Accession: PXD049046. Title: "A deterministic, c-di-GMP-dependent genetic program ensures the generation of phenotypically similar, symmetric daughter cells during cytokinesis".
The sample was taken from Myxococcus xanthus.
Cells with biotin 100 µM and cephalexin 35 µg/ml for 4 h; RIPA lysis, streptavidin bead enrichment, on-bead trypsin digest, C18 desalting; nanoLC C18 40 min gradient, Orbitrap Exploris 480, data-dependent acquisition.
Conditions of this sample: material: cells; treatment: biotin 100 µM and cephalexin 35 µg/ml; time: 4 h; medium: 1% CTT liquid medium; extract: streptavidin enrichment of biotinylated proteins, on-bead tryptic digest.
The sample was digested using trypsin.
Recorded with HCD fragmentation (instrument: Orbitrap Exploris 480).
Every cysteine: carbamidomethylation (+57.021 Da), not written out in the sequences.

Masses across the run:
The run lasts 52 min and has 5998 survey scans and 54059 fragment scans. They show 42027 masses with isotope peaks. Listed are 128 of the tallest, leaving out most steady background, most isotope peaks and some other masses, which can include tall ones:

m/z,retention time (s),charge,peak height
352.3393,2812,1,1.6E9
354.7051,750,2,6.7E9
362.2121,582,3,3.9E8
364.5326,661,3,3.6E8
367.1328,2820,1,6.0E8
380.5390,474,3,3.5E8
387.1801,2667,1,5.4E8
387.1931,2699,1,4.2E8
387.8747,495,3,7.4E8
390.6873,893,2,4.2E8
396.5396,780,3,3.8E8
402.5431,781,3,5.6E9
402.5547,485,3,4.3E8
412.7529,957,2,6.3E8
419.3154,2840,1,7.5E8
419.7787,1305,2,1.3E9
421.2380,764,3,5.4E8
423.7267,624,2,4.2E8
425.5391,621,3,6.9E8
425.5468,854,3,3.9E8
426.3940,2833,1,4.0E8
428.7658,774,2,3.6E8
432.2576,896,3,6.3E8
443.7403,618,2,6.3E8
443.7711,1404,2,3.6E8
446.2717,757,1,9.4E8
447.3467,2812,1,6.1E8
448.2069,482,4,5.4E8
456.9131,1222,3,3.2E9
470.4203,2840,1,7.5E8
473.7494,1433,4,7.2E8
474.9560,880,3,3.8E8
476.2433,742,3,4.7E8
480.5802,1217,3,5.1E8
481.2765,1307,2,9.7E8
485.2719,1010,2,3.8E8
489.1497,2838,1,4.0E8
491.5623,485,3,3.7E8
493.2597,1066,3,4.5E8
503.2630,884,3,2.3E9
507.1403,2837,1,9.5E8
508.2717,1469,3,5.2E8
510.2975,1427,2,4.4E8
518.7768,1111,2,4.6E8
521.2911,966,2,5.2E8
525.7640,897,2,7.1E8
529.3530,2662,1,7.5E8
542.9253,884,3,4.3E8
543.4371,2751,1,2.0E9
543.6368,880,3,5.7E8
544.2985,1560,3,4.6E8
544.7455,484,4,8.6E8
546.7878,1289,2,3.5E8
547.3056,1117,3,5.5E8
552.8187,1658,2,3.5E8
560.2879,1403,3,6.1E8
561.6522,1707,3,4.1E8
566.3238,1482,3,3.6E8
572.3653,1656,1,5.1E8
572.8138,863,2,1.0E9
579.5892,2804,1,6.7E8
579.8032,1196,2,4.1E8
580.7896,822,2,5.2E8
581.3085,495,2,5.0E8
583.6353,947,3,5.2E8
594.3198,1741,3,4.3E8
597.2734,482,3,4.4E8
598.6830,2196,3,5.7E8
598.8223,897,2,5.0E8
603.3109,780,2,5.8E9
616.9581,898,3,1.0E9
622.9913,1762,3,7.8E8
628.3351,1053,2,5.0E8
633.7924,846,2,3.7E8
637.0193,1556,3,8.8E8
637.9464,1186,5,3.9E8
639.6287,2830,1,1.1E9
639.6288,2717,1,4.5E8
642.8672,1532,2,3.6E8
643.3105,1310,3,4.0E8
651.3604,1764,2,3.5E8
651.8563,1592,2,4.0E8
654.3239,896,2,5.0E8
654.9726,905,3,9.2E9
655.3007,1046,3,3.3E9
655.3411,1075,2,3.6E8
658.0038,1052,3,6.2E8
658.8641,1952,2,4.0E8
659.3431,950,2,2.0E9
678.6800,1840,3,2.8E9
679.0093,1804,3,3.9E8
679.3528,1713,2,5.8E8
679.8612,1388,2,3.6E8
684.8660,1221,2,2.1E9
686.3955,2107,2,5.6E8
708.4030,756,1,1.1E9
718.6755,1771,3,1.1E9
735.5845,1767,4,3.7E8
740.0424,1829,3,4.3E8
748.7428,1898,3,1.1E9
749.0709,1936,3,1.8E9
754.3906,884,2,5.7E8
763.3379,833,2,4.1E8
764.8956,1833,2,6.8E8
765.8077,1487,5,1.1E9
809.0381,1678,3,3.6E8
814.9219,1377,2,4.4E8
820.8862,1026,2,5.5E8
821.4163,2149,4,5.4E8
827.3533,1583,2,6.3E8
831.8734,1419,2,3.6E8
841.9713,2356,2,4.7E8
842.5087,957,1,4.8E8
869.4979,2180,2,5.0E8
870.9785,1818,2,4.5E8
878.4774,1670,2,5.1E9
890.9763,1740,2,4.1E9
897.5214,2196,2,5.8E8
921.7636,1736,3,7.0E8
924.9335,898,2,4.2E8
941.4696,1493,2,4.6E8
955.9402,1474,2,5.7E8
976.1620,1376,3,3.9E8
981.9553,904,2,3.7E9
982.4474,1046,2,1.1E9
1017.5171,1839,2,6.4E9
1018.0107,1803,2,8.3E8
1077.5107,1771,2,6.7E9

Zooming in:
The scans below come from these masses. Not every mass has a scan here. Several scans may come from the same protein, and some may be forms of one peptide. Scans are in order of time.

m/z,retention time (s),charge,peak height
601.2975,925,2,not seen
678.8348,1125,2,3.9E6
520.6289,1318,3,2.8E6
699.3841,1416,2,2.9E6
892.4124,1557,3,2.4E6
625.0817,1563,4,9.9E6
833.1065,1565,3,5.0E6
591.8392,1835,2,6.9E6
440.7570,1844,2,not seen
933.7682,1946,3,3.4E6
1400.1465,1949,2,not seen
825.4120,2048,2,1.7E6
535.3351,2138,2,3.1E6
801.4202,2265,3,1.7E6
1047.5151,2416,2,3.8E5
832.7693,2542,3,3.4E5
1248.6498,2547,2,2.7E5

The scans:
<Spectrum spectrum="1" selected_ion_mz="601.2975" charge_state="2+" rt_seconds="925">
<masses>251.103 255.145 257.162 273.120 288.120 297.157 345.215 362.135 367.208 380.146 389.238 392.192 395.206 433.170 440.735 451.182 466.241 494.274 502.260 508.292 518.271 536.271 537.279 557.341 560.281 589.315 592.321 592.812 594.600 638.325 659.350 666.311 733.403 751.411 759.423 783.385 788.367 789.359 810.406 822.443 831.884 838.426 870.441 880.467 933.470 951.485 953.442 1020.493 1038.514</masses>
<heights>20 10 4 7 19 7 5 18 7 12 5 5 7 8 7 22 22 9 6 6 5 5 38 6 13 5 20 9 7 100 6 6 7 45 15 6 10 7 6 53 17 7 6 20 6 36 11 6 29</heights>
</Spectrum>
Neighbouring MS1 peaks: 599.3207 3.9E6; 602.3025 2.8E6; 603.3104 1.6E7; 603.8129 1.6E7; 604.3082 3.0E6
Rank 1: YSEAITAAYGR
Probability correct: 99%
Source protein: Nucleotide sugar dehydratase (Q84FC3)
Peak identities: [(251.103, "b2"), (288.120, "internal SEA"), (362.135, "b3-H2O"), (367.208, "y7-H2O++"), (380.146, "b3"), (395.206, "y3"), (433.170, "b4-H2O"), (451.182, "b4"), (466.241, "y4"), (537.279, "y5"), (638.325, "y6"), (733.403, "y7-H2O"), (751.411, "y7"), (822.443, "y8"), (933.470, "y9-H2O"), (951.485, "y9"), (1020.493, "y10-H2O"), (1038.514, "y10")]

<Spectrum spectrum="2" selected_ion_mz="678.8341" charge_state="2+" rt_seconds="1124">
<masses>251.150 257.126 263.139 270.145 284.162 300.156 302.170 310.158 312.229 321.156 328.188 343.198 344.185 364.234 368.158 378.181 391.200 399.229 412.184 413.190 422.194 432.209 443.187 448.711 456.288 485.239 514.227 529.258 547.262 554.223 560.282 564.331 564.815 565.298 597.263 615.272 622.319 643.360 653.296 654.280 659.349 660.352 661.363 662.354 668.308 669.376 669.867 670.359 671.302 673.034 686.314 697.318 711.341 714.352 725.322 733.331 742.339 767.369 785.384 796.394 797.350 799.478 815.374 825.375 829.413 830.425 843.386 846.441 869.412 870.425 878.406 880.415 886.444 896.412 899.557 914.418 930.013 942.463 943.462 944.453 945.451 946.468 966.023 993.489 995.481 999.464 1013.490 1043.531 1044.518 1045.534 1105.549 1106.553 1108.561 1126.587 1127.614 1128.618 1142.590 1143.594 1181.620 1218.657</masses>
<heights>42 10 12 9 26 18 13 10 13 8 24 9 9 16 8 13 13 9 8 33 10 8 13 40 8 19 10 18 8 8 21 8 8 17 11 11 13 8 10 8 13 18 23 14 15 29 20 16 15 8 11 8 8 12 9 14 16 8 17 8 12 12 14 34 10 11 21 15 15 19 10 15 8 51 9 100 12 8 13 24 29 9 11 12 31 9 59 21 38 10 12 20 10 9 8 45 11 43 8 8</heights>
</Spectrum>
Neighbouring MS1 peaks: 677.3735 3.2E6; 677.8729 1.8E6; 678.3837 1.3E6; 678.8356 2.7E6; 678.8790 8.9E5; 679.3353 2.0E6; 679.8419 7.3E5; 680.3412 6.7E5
Rank 1: VEAGQGEATAVIDP
Probability correct: 99%
Source protein: Phosphoribosylformylglycinamidine cyclo-ligase (purM, Q1D8V5)
Peak identities: [(257.126, "internal AGQ"), (300.156, "b3"), (328.188, "internal VID"), (343.198, "internal ATAV"), (344.185, "y3"), (399.229, "internal AVID"), (485.239, "b5"), (653.296, "b7-H2O"), (654.280, "b7-NH3"), (671.302, "b7"), (725.322, "b8-NH3"), (742.339, "b8"), (825.375, "b9-H2O"), (843.386, "b9"), (896.412, "b10-H2O"), (914.418, "b10"), (995.481, "b11-H2O"), (1013.490, "b11"), (1108.561, "b12-H2O"), (1126.587, "b12")]

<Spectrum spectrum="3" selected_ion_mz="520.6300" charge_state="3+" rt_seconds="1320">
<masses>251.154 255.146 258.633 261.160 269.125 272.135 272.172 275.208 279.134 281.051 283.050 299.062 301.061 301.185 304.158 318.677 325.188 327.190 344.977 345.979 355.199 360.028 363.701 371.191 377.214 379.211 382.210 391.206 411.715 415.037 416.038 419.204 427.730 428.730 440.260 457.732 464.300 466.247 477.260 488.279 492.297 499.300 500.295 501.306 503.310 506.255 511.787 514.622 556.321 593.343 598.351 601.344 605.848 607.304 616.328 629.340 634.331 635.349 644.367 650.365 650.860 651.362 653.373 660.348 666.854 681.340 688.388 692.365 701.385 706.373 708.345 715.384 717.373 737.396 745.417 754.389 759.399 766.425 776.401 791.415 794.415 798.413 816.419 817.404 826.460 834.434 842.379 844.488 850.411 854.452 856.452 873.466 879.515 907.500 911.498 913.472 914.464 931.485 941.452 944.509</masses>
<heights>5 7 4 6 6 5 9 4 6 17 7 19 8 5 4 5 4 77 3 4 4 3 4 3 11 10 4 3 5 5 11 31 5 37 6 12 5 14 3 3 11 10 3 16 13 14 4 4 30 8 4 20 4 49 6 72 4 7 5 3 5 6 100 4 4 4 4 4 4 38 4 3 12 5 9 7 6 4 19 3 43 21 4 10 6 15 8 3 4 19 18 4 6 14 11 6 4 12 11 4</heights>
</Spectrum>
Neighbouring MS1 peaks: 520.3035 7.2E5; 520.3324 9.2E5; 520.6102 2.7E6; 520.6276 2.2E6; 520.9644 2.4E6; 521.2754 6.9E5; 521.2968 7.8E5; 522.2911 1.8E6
Rank 1: GLAHITGSGIPGNLPR
Probability correct: 90%
Source protein: Phosphoribosylformylglycinamidine cyclo-ligase (purM, Q1D8V5)
Peak identities: [(255.146, "y2-NH3"), (269.125, "internal PGN"), (272.172, "y2"), (318.677, "y6-NH3++"), (325.188, "internal NLP"), (327.190, "y6++"), (355.199, "internal SGIP"), (379.211, "b4"), (382.210, "internal IPGN"), (464.300, "a5"), (492.297, "b5"), (499.300, "y4"), (514.622, "prec-H2O+++"), (556.321, "y5"), (593.343, "b6"), (650.365, "b7"), (650.860, "y13-H2O++"), (651.362, "y13-H2O++ iso1"), (653.373, "y6"), (737.396, "b8"), (766.425, "a9"), (776.401, "b9-H2O"), (794.415, "b9"), (907.500, "b10")]

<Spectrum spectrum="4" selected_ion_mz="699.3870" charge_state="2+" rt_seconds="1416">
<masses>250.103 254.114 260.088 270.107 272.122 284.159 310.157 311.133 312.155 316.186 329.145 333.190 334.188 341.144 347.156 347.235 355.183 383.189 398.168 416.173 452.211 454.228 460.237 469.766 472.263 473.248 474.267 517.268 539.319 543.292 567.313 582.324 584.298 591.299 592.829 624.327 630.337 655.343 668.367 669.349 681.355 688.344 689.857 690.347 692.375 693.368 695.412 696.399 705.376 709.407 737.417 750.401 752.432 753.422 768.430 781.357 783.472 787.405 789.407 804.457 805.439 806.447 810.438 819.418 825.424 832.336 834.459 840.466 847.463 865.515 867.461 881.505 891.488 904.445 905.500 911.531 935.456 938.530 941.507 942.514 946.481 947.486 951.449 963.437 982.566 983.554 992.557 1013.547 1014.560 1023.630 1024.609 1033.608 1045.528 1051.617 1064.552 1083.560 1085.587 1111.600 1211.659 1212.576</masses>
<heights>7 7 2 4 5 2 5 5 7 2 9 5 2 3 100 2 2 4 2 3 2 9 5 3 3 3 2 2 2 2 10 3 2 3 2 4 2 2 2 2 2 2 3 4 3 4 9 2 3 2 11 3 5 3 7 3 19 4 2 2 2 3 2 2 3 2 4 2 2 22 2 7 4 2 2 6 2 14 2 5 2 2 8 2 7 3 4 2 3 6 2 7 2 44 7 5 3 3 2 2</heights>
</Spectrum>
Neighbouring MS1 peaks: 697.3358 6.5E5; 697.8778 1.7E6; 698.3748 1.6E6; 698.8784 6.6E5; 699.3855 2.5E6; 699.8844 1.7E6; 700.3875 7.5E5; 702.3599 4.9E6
Rank 1: SVKPGDALIGLPSSG
Probability correct: 99%
Source protein: Phosphoribosylformylglycinamidine cyclo-ligase (purM, Q1D8V5)
Peak identities: [(250.103, "y3"), (254.114, "internal PSS-H2O"), (270.107, "internal PGD"), (272.122, "internal PSS"), (329.145, "y4-H2O"), (341.144, "internal PGDA"), (347.156, "y4"), (454.228, "internal PGDAL"), (460.237, "y5"), (469.766, "b10++"), (517.268, "y6"), (567.313, "internal PGDALI"), (584.298, "b6"), (630.337, "y7"), (655.343, "b7"), (750.401, "b8-H2O"), (768.430, "b8"), (881.505, "b9"), (938.530, "b10"), (1033.608, "b11-H2O"), (1051.617, "b11"), (1083.560, "y12"), (1211.659, "y13")]

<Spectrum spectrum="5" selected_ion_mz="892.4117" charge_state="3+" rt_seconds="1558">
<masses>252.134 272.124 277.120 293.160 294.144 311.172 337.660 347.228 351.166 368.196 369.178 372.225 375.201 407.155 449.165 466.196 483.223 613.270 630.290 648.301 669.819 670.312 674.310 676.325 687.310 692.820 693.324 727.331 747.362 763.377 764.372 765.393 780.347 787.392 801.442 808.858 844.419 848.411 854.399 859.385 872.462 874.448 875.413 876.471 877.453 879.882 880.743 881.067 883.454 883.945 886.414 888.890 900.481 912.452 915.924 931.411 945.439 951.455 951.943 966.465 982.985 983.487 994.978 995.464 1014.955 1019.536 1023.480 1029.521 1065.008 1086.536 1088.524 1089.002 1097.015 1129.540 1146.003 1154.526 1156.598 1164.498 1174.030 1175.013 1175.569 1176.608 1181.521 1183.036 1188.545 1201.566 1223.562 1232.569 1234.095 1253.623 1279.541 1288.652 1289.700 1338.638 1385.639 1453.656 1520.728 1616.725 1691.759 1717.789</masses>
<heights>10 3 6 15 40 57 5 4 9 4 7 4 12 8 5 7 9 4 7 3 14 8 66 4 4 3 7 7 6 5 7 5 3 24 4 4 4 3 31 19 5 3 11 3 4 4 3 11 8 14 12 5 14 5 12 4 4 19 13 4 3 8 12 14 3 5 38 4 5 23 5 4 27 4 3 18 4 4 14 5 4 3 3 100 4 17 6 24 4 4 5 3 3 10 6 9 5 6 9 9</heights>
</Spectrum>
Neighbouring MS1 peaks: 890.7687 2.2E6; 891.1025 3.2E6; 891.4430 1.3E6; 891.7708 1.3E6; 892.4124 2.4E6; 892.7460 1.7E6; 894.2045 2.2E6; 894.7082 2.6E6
Rank 1: NPVGDFGSAITYDHDGEILPSDEAR
Probability correct: 99%
Source protein: Radical SAM protein (HNV28_23360, A0A7Y4IL08)
Peak identities: [(272.124, "internal VGD"), (293.160, "b3-H2O"), (294.144, "b3-NH3"), (311.172, "b3"), (337.660, "y6++"), (351.166, "b4-NH3"), (368.196, "b4"), (369.178, "internal PVGD"), (375.201, "y3"), (407.155, "internal DFGS"), (466.196, "b5-NH3"), (483.223, "b5"), (613.270, "b6-NH3"), (630.290, "b6"), (669.819, "y12++"), (674.310, "y6"), (687.310, "b7"), (727.331, "y13++"), (787.392, "y7"), (808.858, "y14++"), (854.399, "y24+++"), (859.385, "y15++"), (879.882, "b17-NH3++"), (883.454, "y8-NH3"), (886.414, "prec-H2O+++"), (900.481, "y8"), (915.924, "y16++"), (951.455, "y17++"), (994.978, "y18++"), (1014.955, "y19-NH3++"), (1023.480, "y19++"), (1029.521, "y9"), (1086.536, "y10"), (1097.015, "y20++"), (1146.003, "y21-NH3++"), (1154.526, "y21++"), (1174.030, "y22-H2O++"), (1183.036, "y22++"), (1201.566, "y11"), (1223.562, "y23-H2O++"), (1232.569, "y23++"), (1338.638, "y12"), (1453.656, "y13"), (1616.725, "y14"), (1717.789, "y15")]

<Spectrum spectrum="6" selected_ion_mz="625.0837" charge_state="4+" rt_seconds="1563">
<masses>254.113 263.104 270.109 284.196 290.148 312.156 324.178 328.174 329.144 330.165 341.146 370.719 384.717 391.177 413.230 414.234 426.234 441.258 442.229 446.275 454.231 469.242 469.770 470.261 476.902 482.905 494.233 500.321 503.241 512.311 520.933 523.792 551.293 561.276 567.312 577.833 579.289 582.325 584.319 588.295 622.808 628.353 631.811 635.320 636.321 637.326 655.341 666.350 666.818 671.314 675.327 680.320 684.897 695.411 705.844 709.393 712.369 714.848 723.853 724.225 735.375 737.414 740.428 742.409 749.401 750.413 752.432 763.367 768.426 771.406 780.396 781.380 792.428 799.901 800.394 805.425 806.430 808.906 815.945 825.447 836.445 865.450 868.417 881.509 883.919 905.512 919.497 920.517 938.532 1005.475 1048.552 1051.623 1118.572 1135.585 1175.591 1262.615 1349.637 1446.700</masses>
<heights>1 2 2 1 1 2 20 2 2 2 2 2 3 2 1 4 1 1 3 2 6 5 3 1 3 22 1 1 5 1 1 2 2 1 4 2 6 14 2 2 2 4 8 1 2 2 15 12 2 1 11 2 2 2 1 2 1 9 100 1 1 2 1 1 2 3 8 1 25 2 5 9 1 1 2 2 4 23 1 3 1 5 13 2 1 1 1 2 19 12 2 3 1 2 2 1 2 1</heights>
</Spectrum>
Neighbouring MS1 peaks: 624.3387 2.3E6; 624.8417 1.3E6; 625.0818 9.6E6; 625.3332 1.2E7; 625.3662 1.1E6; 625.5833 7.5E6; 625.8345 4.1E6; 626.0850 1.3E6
Against scan 4, the neutral mass is about 1099.55 Da heavier. Shared peaks include scan 4's b7, b8, b9, b10, b10++ and b11. Shifted by that mass: scan 4's y3 to 1349.637 (y13 here), y4 to 1446.700 (y14 here).
Rank 1: SVKPGDALIGLPSSGLHSN(deam)GYSLAR
Probability correct: 99%
Source protein: Phosphoribosylformylglycinamidine cyclo-ligase (purM, Q1D8V5)
Peak identities: [(270.109, "internal PGD"), (284.196, "internal LIG"), (328.174, "b7++"), (329.144, "internal PSSG"), (341.146, "internal PGDA"), (384.717, "b8++"), (441.258, "b9++"), (442.229, "internal PSSGL"), (446.275, "y4"), (454.231, "internal PGDAL"), (469.770, "b10++"), (482.905, "y14+++"), (494.233, "y9-H2O++"), (503.241, "y9++"), (567.312, "internal PGDALI"), (579.289, "y11-H2O++"), (588.295, "y11++"), (622.808, "y12-H2O++"), (631.811, "y12++"), (637.326, "b7-H2O"), (655.341, "b7"), (666.818, "y13-NH3++"), (675.327, "y13++"), (714.848, "y14-H2O++"), (723.853, "y14++"), (740.428, "a8"), (750.413, "b8-H2O"), (763.367, "y7-H2O"), (768.426, "b8"), (780.396, "y15++"), (781.380, "y7"), (799.901, "y16-H2O++"), (800.394, "y16-NH3++"), (808.906, "y16++"), (865.450, "y17++"), (868.417, "y8"), (881.509, "b9"), (920.517, "b10-H2O"), (938.532, "b10"), (1005.475, "y9"), (1051.623, "b11"), (1175.591, "y11"), (1262.615, "y12"), (1349.637, "y13"), (1446.700, "y14")]

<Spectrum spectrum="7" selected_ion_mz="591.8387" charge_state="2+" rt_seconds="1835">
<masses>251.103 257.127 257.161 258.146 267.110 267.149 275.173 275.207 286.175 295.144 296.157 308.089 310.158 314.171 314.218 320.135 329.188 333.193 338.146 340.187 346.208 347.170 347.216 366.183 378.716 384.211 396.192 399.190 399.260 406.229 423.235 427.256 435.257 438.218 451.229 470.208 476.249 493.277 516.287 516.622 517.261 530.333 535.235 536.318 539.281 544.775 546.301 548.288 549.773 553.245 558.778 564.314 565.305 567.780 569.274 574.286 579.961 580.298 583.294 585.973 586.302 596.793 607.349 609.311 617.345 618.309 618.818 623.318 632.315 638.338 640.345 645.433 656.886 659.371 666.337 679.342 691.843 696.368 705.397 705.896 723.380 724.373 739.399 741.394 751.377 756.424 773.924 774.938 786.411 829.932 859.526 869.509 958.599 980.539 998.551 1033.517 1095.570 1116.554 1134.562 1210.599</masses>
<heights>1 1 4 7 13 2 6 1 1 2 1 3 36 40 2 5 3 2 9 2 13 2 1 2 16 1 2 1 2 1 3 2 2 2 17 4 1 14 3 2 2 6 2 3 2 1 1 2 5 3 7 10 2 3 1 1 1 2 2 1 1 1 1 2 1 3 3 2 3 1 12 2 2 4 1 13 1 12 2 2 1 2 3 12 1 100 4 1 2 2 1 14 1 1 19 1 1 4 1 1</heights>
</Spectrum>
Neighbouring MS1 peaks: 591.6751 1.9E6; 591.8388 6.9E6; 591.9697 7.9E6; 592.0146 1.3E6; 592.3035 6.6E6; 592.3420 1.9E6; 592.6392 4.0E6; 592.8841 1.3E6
Rank 1: ALEIPELLER
Probability correct: 99%
Source protein: Non-ribosomal peptide synthase (MXAN_4595, Q1D3L0)
Peak identities: [(286.175, "a3"), (296.157, "b3-H2O"), (314.171, "b3"), (340.187, "internal EIP"), (378.716, "y6++"), (399.260, "a4"), (427.256, "b4"), (435.257, "y7++"), (530.333, "y4"), (659.371, "y5"), (739.399, "y6-NH3"), (756.424, "y6"), (869.509, "y7"), (980.539, "y8-H2O"), (998.551, "y8")]

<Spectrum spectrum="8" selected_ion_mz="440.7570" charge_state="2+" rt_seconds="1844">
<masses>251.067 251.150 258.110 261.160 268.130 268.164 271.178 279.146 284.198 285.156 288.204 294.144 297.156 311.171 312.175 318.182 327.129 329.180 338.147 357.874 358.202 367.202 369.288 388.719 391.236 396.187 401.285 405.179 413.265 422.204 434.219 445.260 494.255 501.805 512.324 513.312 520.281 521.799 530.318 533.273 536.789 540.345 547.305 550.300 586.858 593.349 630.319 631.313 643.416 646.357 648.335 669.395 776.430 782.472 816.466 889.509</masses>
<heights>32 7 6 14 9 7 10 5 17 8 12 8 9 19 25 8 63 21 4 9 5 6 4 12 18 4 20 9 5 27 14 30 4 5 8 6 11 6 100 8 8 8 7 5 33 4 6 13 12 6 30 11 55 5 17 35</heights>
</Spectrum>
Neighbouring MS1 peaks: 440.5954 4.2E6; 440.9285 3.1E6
Rank 1: no confident match
Part of the spectrum fits: FLGLLKQEFPK (3+), giving b2 261.160, b3 318.182, y3 391.236, y4 520.281, y5 648.335, y6 776.430, y7 889.509

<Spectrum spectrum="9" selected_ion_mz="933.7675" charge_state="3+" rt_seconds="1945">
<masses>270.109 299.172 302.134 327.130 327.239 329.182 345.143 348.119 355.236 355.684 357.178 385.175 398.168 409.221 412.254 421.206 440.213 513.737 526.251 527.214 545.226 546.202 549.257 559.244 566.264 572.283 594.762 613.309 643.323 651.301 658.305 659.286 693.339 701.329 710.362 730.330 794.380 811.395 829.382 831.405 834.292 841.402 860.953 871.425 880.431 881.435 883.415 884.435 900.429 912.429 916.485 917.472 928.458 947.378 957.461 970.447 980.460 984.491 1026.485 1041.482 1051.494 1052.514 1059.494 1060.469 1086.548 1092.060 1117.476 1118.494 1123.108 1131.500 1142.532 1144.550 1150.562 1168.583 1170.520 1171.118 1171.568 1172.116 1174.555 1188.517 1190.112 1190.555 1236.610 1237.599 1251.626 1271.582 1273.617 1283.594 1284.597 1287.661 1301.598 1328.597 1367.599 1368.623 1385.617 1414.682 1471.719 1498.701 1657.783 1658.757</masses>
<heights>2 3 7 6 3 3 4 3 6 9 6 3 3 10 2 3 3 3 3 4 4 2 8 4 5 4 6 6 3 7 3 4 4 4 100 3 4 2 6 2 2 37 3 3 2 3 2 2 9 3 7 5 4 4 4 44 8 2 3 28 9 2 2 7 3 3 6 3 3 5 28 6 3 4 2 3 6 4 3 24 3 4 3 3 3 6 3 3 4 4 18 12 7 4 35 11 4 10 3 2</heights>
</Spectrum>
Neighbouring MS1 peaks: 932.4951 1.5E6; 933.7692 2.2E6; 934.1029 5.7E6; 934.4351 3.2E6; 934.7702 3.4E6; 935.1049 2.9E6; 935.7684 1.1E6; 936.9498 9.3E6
Rank 1: GIALGCEQAGCALLGGETAEMPGFYAR
Probability correct: 99%
Source protein: Phosphoribosylformylglycinamidine cyclo-ligase (purM, Q1D8V5)
Peak identities: [(302.134, "internal ETA"), (327.239, "a4"), (345.143, "internal GGET"), (355.236, "b4"), (355.684, "y6++"), (357.178, "internal LGGE"), (409.221, "y3"), (412.254, "b5"), (421.206, "y7++"), (572.283, "b6"), (613.309, "y5"), (693.339, "y6-NH3"), (701.329, "b7"), (710.362, "y6"), (829.382, "b8"), (841.402, "y7"), (900.429, "b9"), (970.447, "y8"), (1041.482, "y9"), (1117.476, "b11"), (1142.532, "y10"), (1188.517, "b12"), (1271.582, "y11"), (1283.594, "b13-H2O"), (1284.597, "b13-H2O iso1"), (1301.598, "b13"), (1328.597, "y12"), (1367.599, "y13-H2O"), (1385.617, "y13"), (1414.682, "b14"), (1498.701, "y14"), (1657.783, "b17")]

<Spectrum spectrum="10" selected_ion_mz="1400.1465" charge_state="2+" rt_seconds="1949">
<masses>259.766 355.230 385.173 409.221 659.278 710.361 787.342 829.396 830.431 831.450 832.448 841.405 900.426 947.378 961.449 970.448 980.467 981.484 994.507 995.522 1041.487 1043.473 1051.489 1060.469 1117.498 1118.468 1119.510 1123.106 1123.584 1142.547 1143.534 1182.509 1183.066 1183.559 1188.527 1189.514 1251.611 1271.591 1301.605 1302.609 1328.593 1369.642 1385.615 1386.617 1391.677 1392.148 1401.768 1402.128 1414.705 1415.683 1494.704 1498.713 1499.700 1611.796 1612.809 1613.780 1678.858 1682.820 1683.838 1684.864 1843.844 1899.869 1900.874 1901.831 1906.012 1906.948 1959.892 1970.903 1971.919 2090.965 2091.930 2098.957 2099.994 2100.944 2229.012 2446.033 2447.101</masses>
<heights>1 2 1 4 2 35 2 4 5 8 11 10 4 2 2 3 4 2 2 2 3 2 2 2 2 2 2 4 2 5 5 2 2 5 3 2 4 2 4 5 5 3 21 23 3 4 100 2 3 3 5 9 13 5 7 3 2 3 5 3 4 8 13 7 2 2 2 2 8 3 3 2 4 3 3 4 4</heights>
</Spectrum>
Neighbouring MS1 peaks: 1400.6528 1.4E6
The same neutral mass as scan 9, in a different charge state and at about the same time. The peaks in common include that scan's y7, y8, y9, y10, y11, y12, y13 and y14.
Rank 1: GIALGCEQAGCALLGGETAEMPGFYAR
Probability correct: 99%
Source protein: Phosphoribosylformylglycinamidine cyclo-ligase (purM, Q1D8V5)
Peak identities: [(355.230, "b4"), (409.221, "y3"), (710.361, "y6"), (829.396, "b8"), (841.405, "y7"), (900.426, "b9"), (970.448, "y8"), (1041.487, "y9"), (1117.498, "b11"), (1142.547, "y10"), (1188.527, "b12"), (1271.591, "y11"), (1301.605, "b13"), (1302.609, "b13 iso1"), (1328.593, "y12"), (1385.615, "y13"), (1386.617, "y13 iso1"), (1414.705, "b14"), (1498.713, "y14"), (1611.796, "y15"), (1612.809, "y15 iso1"), (1682.820, "y16"), (1899.869, "y18"), (1900.874, "y18 iso1"), (1970.903, "y19"), (2098.957, "y20")]

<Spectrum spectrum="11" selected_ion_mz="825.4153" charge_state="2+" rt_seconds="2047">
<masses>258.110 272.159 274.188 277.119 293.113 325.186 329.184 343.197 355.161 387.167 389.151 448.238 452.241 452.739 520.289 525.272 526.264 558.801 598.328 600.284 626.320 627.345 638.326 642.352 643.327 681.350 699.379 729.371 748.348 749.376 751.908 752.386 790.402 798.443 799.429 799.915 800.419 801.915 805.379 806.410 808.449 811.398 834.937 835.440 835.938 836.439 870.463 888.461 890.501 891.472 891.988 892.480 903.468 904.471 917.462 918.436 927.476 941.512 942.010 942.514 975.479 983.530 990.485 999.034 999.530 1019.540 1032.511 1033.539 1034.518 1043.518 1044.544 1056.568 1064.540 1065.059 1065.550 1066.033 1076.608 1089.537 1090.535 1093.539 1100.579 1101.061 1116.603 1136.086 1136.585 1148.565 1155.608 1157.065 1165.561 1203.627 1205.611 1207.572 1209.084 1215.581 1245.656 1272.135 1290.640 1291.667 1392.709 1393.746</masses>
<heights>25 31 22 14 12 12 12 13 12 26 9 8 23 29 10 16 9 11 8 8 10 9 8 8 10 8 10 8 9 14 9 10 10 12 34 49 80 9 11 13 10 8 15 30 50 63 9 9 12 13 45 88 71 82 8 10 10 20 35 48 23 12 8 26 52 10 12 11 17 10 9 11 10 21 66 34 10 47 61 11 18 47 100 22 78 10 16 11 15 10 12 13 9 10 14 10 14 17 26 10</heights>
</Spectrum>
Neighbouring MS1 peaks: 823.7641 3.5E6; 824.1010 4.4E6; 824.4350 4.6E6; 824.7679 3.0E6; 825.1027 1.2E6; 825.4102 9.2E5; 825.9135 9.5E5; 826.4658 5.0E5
Rank 1: EQFEPEQFLLDVR
Probability correct: 90%
Source protein: RNA methyltransferase (BHS09_07270, A0A4Y6AD60)
Peak identities: [(258.110, "b2"), (274.188, "y2"), (387.167, "b3-H2O"), (558.801, "y9++"), (752.386, "y12-NH3++"), (890.501, "y7"), (1019.540, "y8"), (1116.603, "y9"), (1245.656, "y10"), (1392.709, "y11")]
Likely also present: VSVGEAVGVIAAQSIGEPGTQLTMR (3+), giving b4 343.197, y4 520.289, y8 903.468, y9 1032.511, y10 1089.537

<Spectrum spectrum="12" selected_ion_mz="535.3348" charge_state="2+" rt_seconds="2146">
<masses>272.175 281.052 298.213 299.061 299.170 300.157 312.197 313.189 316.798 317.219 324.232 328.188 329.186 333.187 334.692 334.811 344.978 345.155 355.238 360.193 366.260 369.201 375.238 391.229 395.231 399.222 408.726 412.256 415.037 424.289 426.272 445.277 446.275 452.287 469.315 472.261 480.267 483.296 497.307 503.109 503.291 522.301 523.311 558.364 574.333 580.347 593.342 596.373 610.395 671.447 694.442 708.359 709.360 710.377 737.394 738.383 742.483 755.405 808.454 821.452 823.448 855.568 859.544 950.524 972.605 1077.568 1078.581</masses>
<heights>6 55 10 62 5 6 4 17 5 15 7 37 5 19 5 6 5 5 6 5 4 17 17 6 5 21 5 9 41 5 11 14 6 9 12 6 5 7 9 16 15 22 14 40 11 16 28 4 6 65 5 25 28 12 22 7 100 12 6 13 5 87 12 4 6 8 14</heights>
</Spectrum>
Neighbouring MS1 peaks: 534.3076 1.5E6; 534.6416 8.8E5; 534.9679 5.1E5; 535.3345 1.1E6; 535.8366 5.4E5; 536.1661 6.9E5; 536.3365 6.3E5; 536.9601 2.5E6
Rank 1: DVLALLQAVK
Probability correct: 99%
Source protein: Phosphoribosylformylglycinamidine cyclo-ligase (purM, Q1D8V5)
Peak identities: [(298.213, "internal LAL"), (299.170, "internal QAV"), (313.189, "internal LQA"), (317.219, "y3"), (328.188, "b3"), (399.222, "b4"), (412.256, "internal LQAV"), (426.272, "internal ALLQ"), (445.277, "y4"), (558.364, "y5"), (671.447, "y6"), (742.483, "y7"), (855.568, "y8")]
Likely also present: TVPLLGAQLDAFSLR (3+), giving y3 375.238, y4 522.301, y5 593.342, y7 821.452, y10 1077.568

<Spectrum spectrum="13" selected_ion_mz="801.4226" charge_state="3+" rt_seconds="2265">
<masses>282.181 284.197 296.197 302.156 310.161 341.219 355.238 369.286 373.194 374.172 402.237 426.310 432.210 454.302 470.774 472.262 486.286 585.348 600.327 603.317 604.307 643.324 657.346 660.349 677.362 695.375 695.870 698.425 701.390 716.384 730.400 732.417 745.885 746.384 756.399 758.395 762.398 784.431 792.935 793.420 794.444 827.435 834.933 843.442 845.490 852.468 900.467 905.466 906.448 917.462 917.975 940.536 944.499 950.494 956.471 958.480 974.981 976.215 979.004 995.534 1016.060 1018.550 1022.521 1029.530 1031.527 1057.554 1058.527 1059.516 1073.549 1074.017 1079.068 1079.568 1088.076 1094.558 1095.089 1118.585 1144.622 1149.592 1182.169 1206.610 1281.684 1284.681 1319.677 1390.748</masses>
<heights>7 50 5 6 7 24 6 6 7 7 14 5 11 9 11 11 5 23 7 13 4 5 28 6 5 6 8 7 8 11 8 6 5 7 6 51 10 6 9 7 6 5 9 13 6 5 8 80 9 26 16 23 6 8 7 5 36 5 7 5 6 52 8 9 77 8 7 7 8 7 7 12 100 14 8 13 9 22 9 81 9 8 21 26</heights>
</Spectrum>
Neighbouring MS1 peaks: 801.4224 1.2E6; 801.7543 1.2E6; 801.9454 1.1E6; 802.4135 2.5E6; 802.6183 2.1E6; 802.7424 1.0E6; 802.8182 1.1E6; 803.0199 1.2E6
Rank 1: VQILDTELTRDPASFLAELDR
Probability correct: 90%
Source protein: Non-ribosomal peptide synthase (MXAN_4595, Q1D3L0)
Peak identities: [(302.156, "y5++"), (341.219, "b3"), (426.310, "a4"), (454.302, "b4"), (603.317, "y5"), (716.384, "y6"), (745.885, "y13++"), (746.384, "y13++ iso1"), (793.420, "y14-H2O++"), (834.933, "b15-H2O++"), (900.467, "b16++"), (917.462, "y16++"), (950.494, "y8"), (974.981, "y17++"), (995.534, "b9-H2O"), (1022.521, "y18-H2O++"), (1031.527, "y18++"), (1079.068, "y19-H2O++"), (1079.568, "y19-NH3++"), (1088.076, "y19++"), (1118.585, "y10"), (1284.681, "b11")]

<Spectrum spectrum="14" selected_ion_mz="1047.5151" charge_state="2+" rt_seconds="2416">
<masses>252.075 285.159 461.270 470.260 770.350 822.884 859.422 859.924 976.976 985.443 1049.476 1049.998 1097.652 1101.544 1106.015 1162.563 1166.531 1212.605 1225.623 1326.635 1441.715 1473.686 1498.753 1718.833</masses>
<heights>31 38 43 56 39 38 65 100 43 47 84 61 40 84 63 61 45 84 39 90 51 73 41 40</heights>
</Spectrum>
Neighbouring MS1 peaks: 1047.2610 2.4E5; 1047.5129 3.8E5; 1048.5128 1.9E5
Rank 1: no confident match

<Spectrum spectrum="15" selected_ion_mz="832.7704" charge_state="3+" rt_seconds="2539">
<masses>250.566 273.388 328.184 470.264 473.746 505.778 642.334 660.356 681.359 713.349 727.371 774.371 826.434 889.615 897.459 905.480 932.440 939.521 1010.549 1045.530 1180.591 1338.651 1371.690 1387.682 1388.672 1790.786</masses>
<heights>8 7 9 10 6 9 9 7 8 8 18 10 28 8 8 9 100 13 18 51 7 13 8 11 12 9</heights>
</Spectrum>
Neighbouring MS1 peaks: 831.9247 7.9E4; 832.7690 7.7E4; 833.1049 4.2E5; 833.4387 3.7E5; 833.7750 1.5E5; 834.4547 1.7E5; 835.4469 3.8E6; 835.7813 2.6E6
Rank 1: LLDDGAAAVIAVDNLITGNEENLR
Probability correct: 90%
Source protein: Nucleotide sugar dehydratase (Q84FC3)
Peak identities: [(727.371, "b8"), (774.371, "y6"), (826.434, "b9"), (932.440, "y8"), (939.521, "b10"), (1010.549, "b11"), (1045.530, "y9"), (1387.682, "y12")]

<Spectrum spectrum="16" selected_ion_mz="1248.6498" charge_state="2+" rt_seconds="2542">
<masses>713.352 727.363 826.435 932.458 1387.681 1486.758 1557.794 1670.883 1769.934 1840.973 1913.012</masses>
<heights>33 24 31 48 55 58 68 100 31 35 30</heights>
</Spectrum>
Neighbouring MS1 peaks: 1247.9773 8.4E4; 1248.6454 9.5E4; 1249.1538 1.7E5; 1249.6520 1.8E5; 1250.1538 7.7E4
The same neutral mass as scan 15, in a different charge state and at about the same time. Shared peaks include scan 15's b8, b9, y8 and y12.
Rank 1: LLDDGAAAVIAVDNLITGNEENLR
Probability correct: 90%
Source protein: Nucleotide sugar dehydratase (Q84FC3)
Peak identities: [(727.363, "b8"), (826.435, "b9"), (932.458, "y8"), (1387.681, "y12"), (1486.758, "y13"), (1557.794, "y14"), (1670.883, "y15"), (1769.934, "y16"), (1840.973, "y17")]

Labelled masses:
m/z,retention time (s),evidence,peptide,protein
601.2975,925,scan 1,YSEAITAAYGR,Nucleotide sugar dehydratase (Q84FC3)
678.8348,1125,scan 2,VEAGQGEATAVIDP,purM
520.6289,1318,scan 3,GLAHITGSGIPGNLPR,purM
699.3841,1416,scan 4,SVKPGDALIGLPSSG,purM
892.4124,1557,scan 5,NPVGDFGSAITYDHDGEILPSDEAR,Radical SAM protein (A0A7Y4IL08)
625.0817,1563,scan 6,SVKPGDALIGLPSSGLHSN(deam)GYSLAR,purM
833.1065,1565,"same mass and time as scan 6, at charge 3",SVKPGDALIGLPSSGLHSN(deam)GYSLAR,purM
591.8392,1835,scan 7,ALEIPELLER,Non-ribosomal peptide synthase (Q1D3L0)
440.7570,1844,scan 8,unassigned,-
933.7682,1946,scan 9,GIALGCEQAGCALLGGETAEMPGFYAR,purM
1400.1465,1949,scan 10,GIALGCEQAGCALLGGETAEMPGFYAR,purM
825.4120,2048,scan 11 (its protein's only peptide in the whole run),EQFEPEQFLLDVR,RNA methyltransferase (A0A4Y6AD60) (rests on one peptide)
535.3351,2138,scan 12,DVLALLQAVK,purM
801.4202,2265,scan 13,VQILDTELTRDPASFLAELDR,Non-ribosomal peptide synthase (Q1D3L0)
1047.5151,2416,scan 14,unassigned,-
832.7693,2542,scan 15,LLDDGAAAVIAVDNLITGNEENLR,Nucleotide sugar dehydratase (Q84FC3)
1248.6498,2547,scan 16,LLDDGAAAVIAVDNLITGNEENLR,Nucleotide sugar dehydratase (Q84FC3)

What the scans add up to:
- Scans 1, 15 and 16: 2 peptides of Nucleotide sugar dehydratase (Q84FC3). These scans cover residues 23-46 and 155-165 of its 279 residues.
- Scans 2, 3, 4, 6, 9, 10 and 12: 6 peptides of Phosphoribosylformylglycinamidine cyclo-ligase (purM, Q1D8V5). These scans cover residues 122-148, 171-195, 231-240, 243-258 and 332-345 of its 345 residues.
- Scans 7 and 13: 2 peptides of Non-ribosomal peptide synthase (MXAN_4595, Q1D3L0). These scans cover residues 589-598 and 681-701 of its 1095 residues.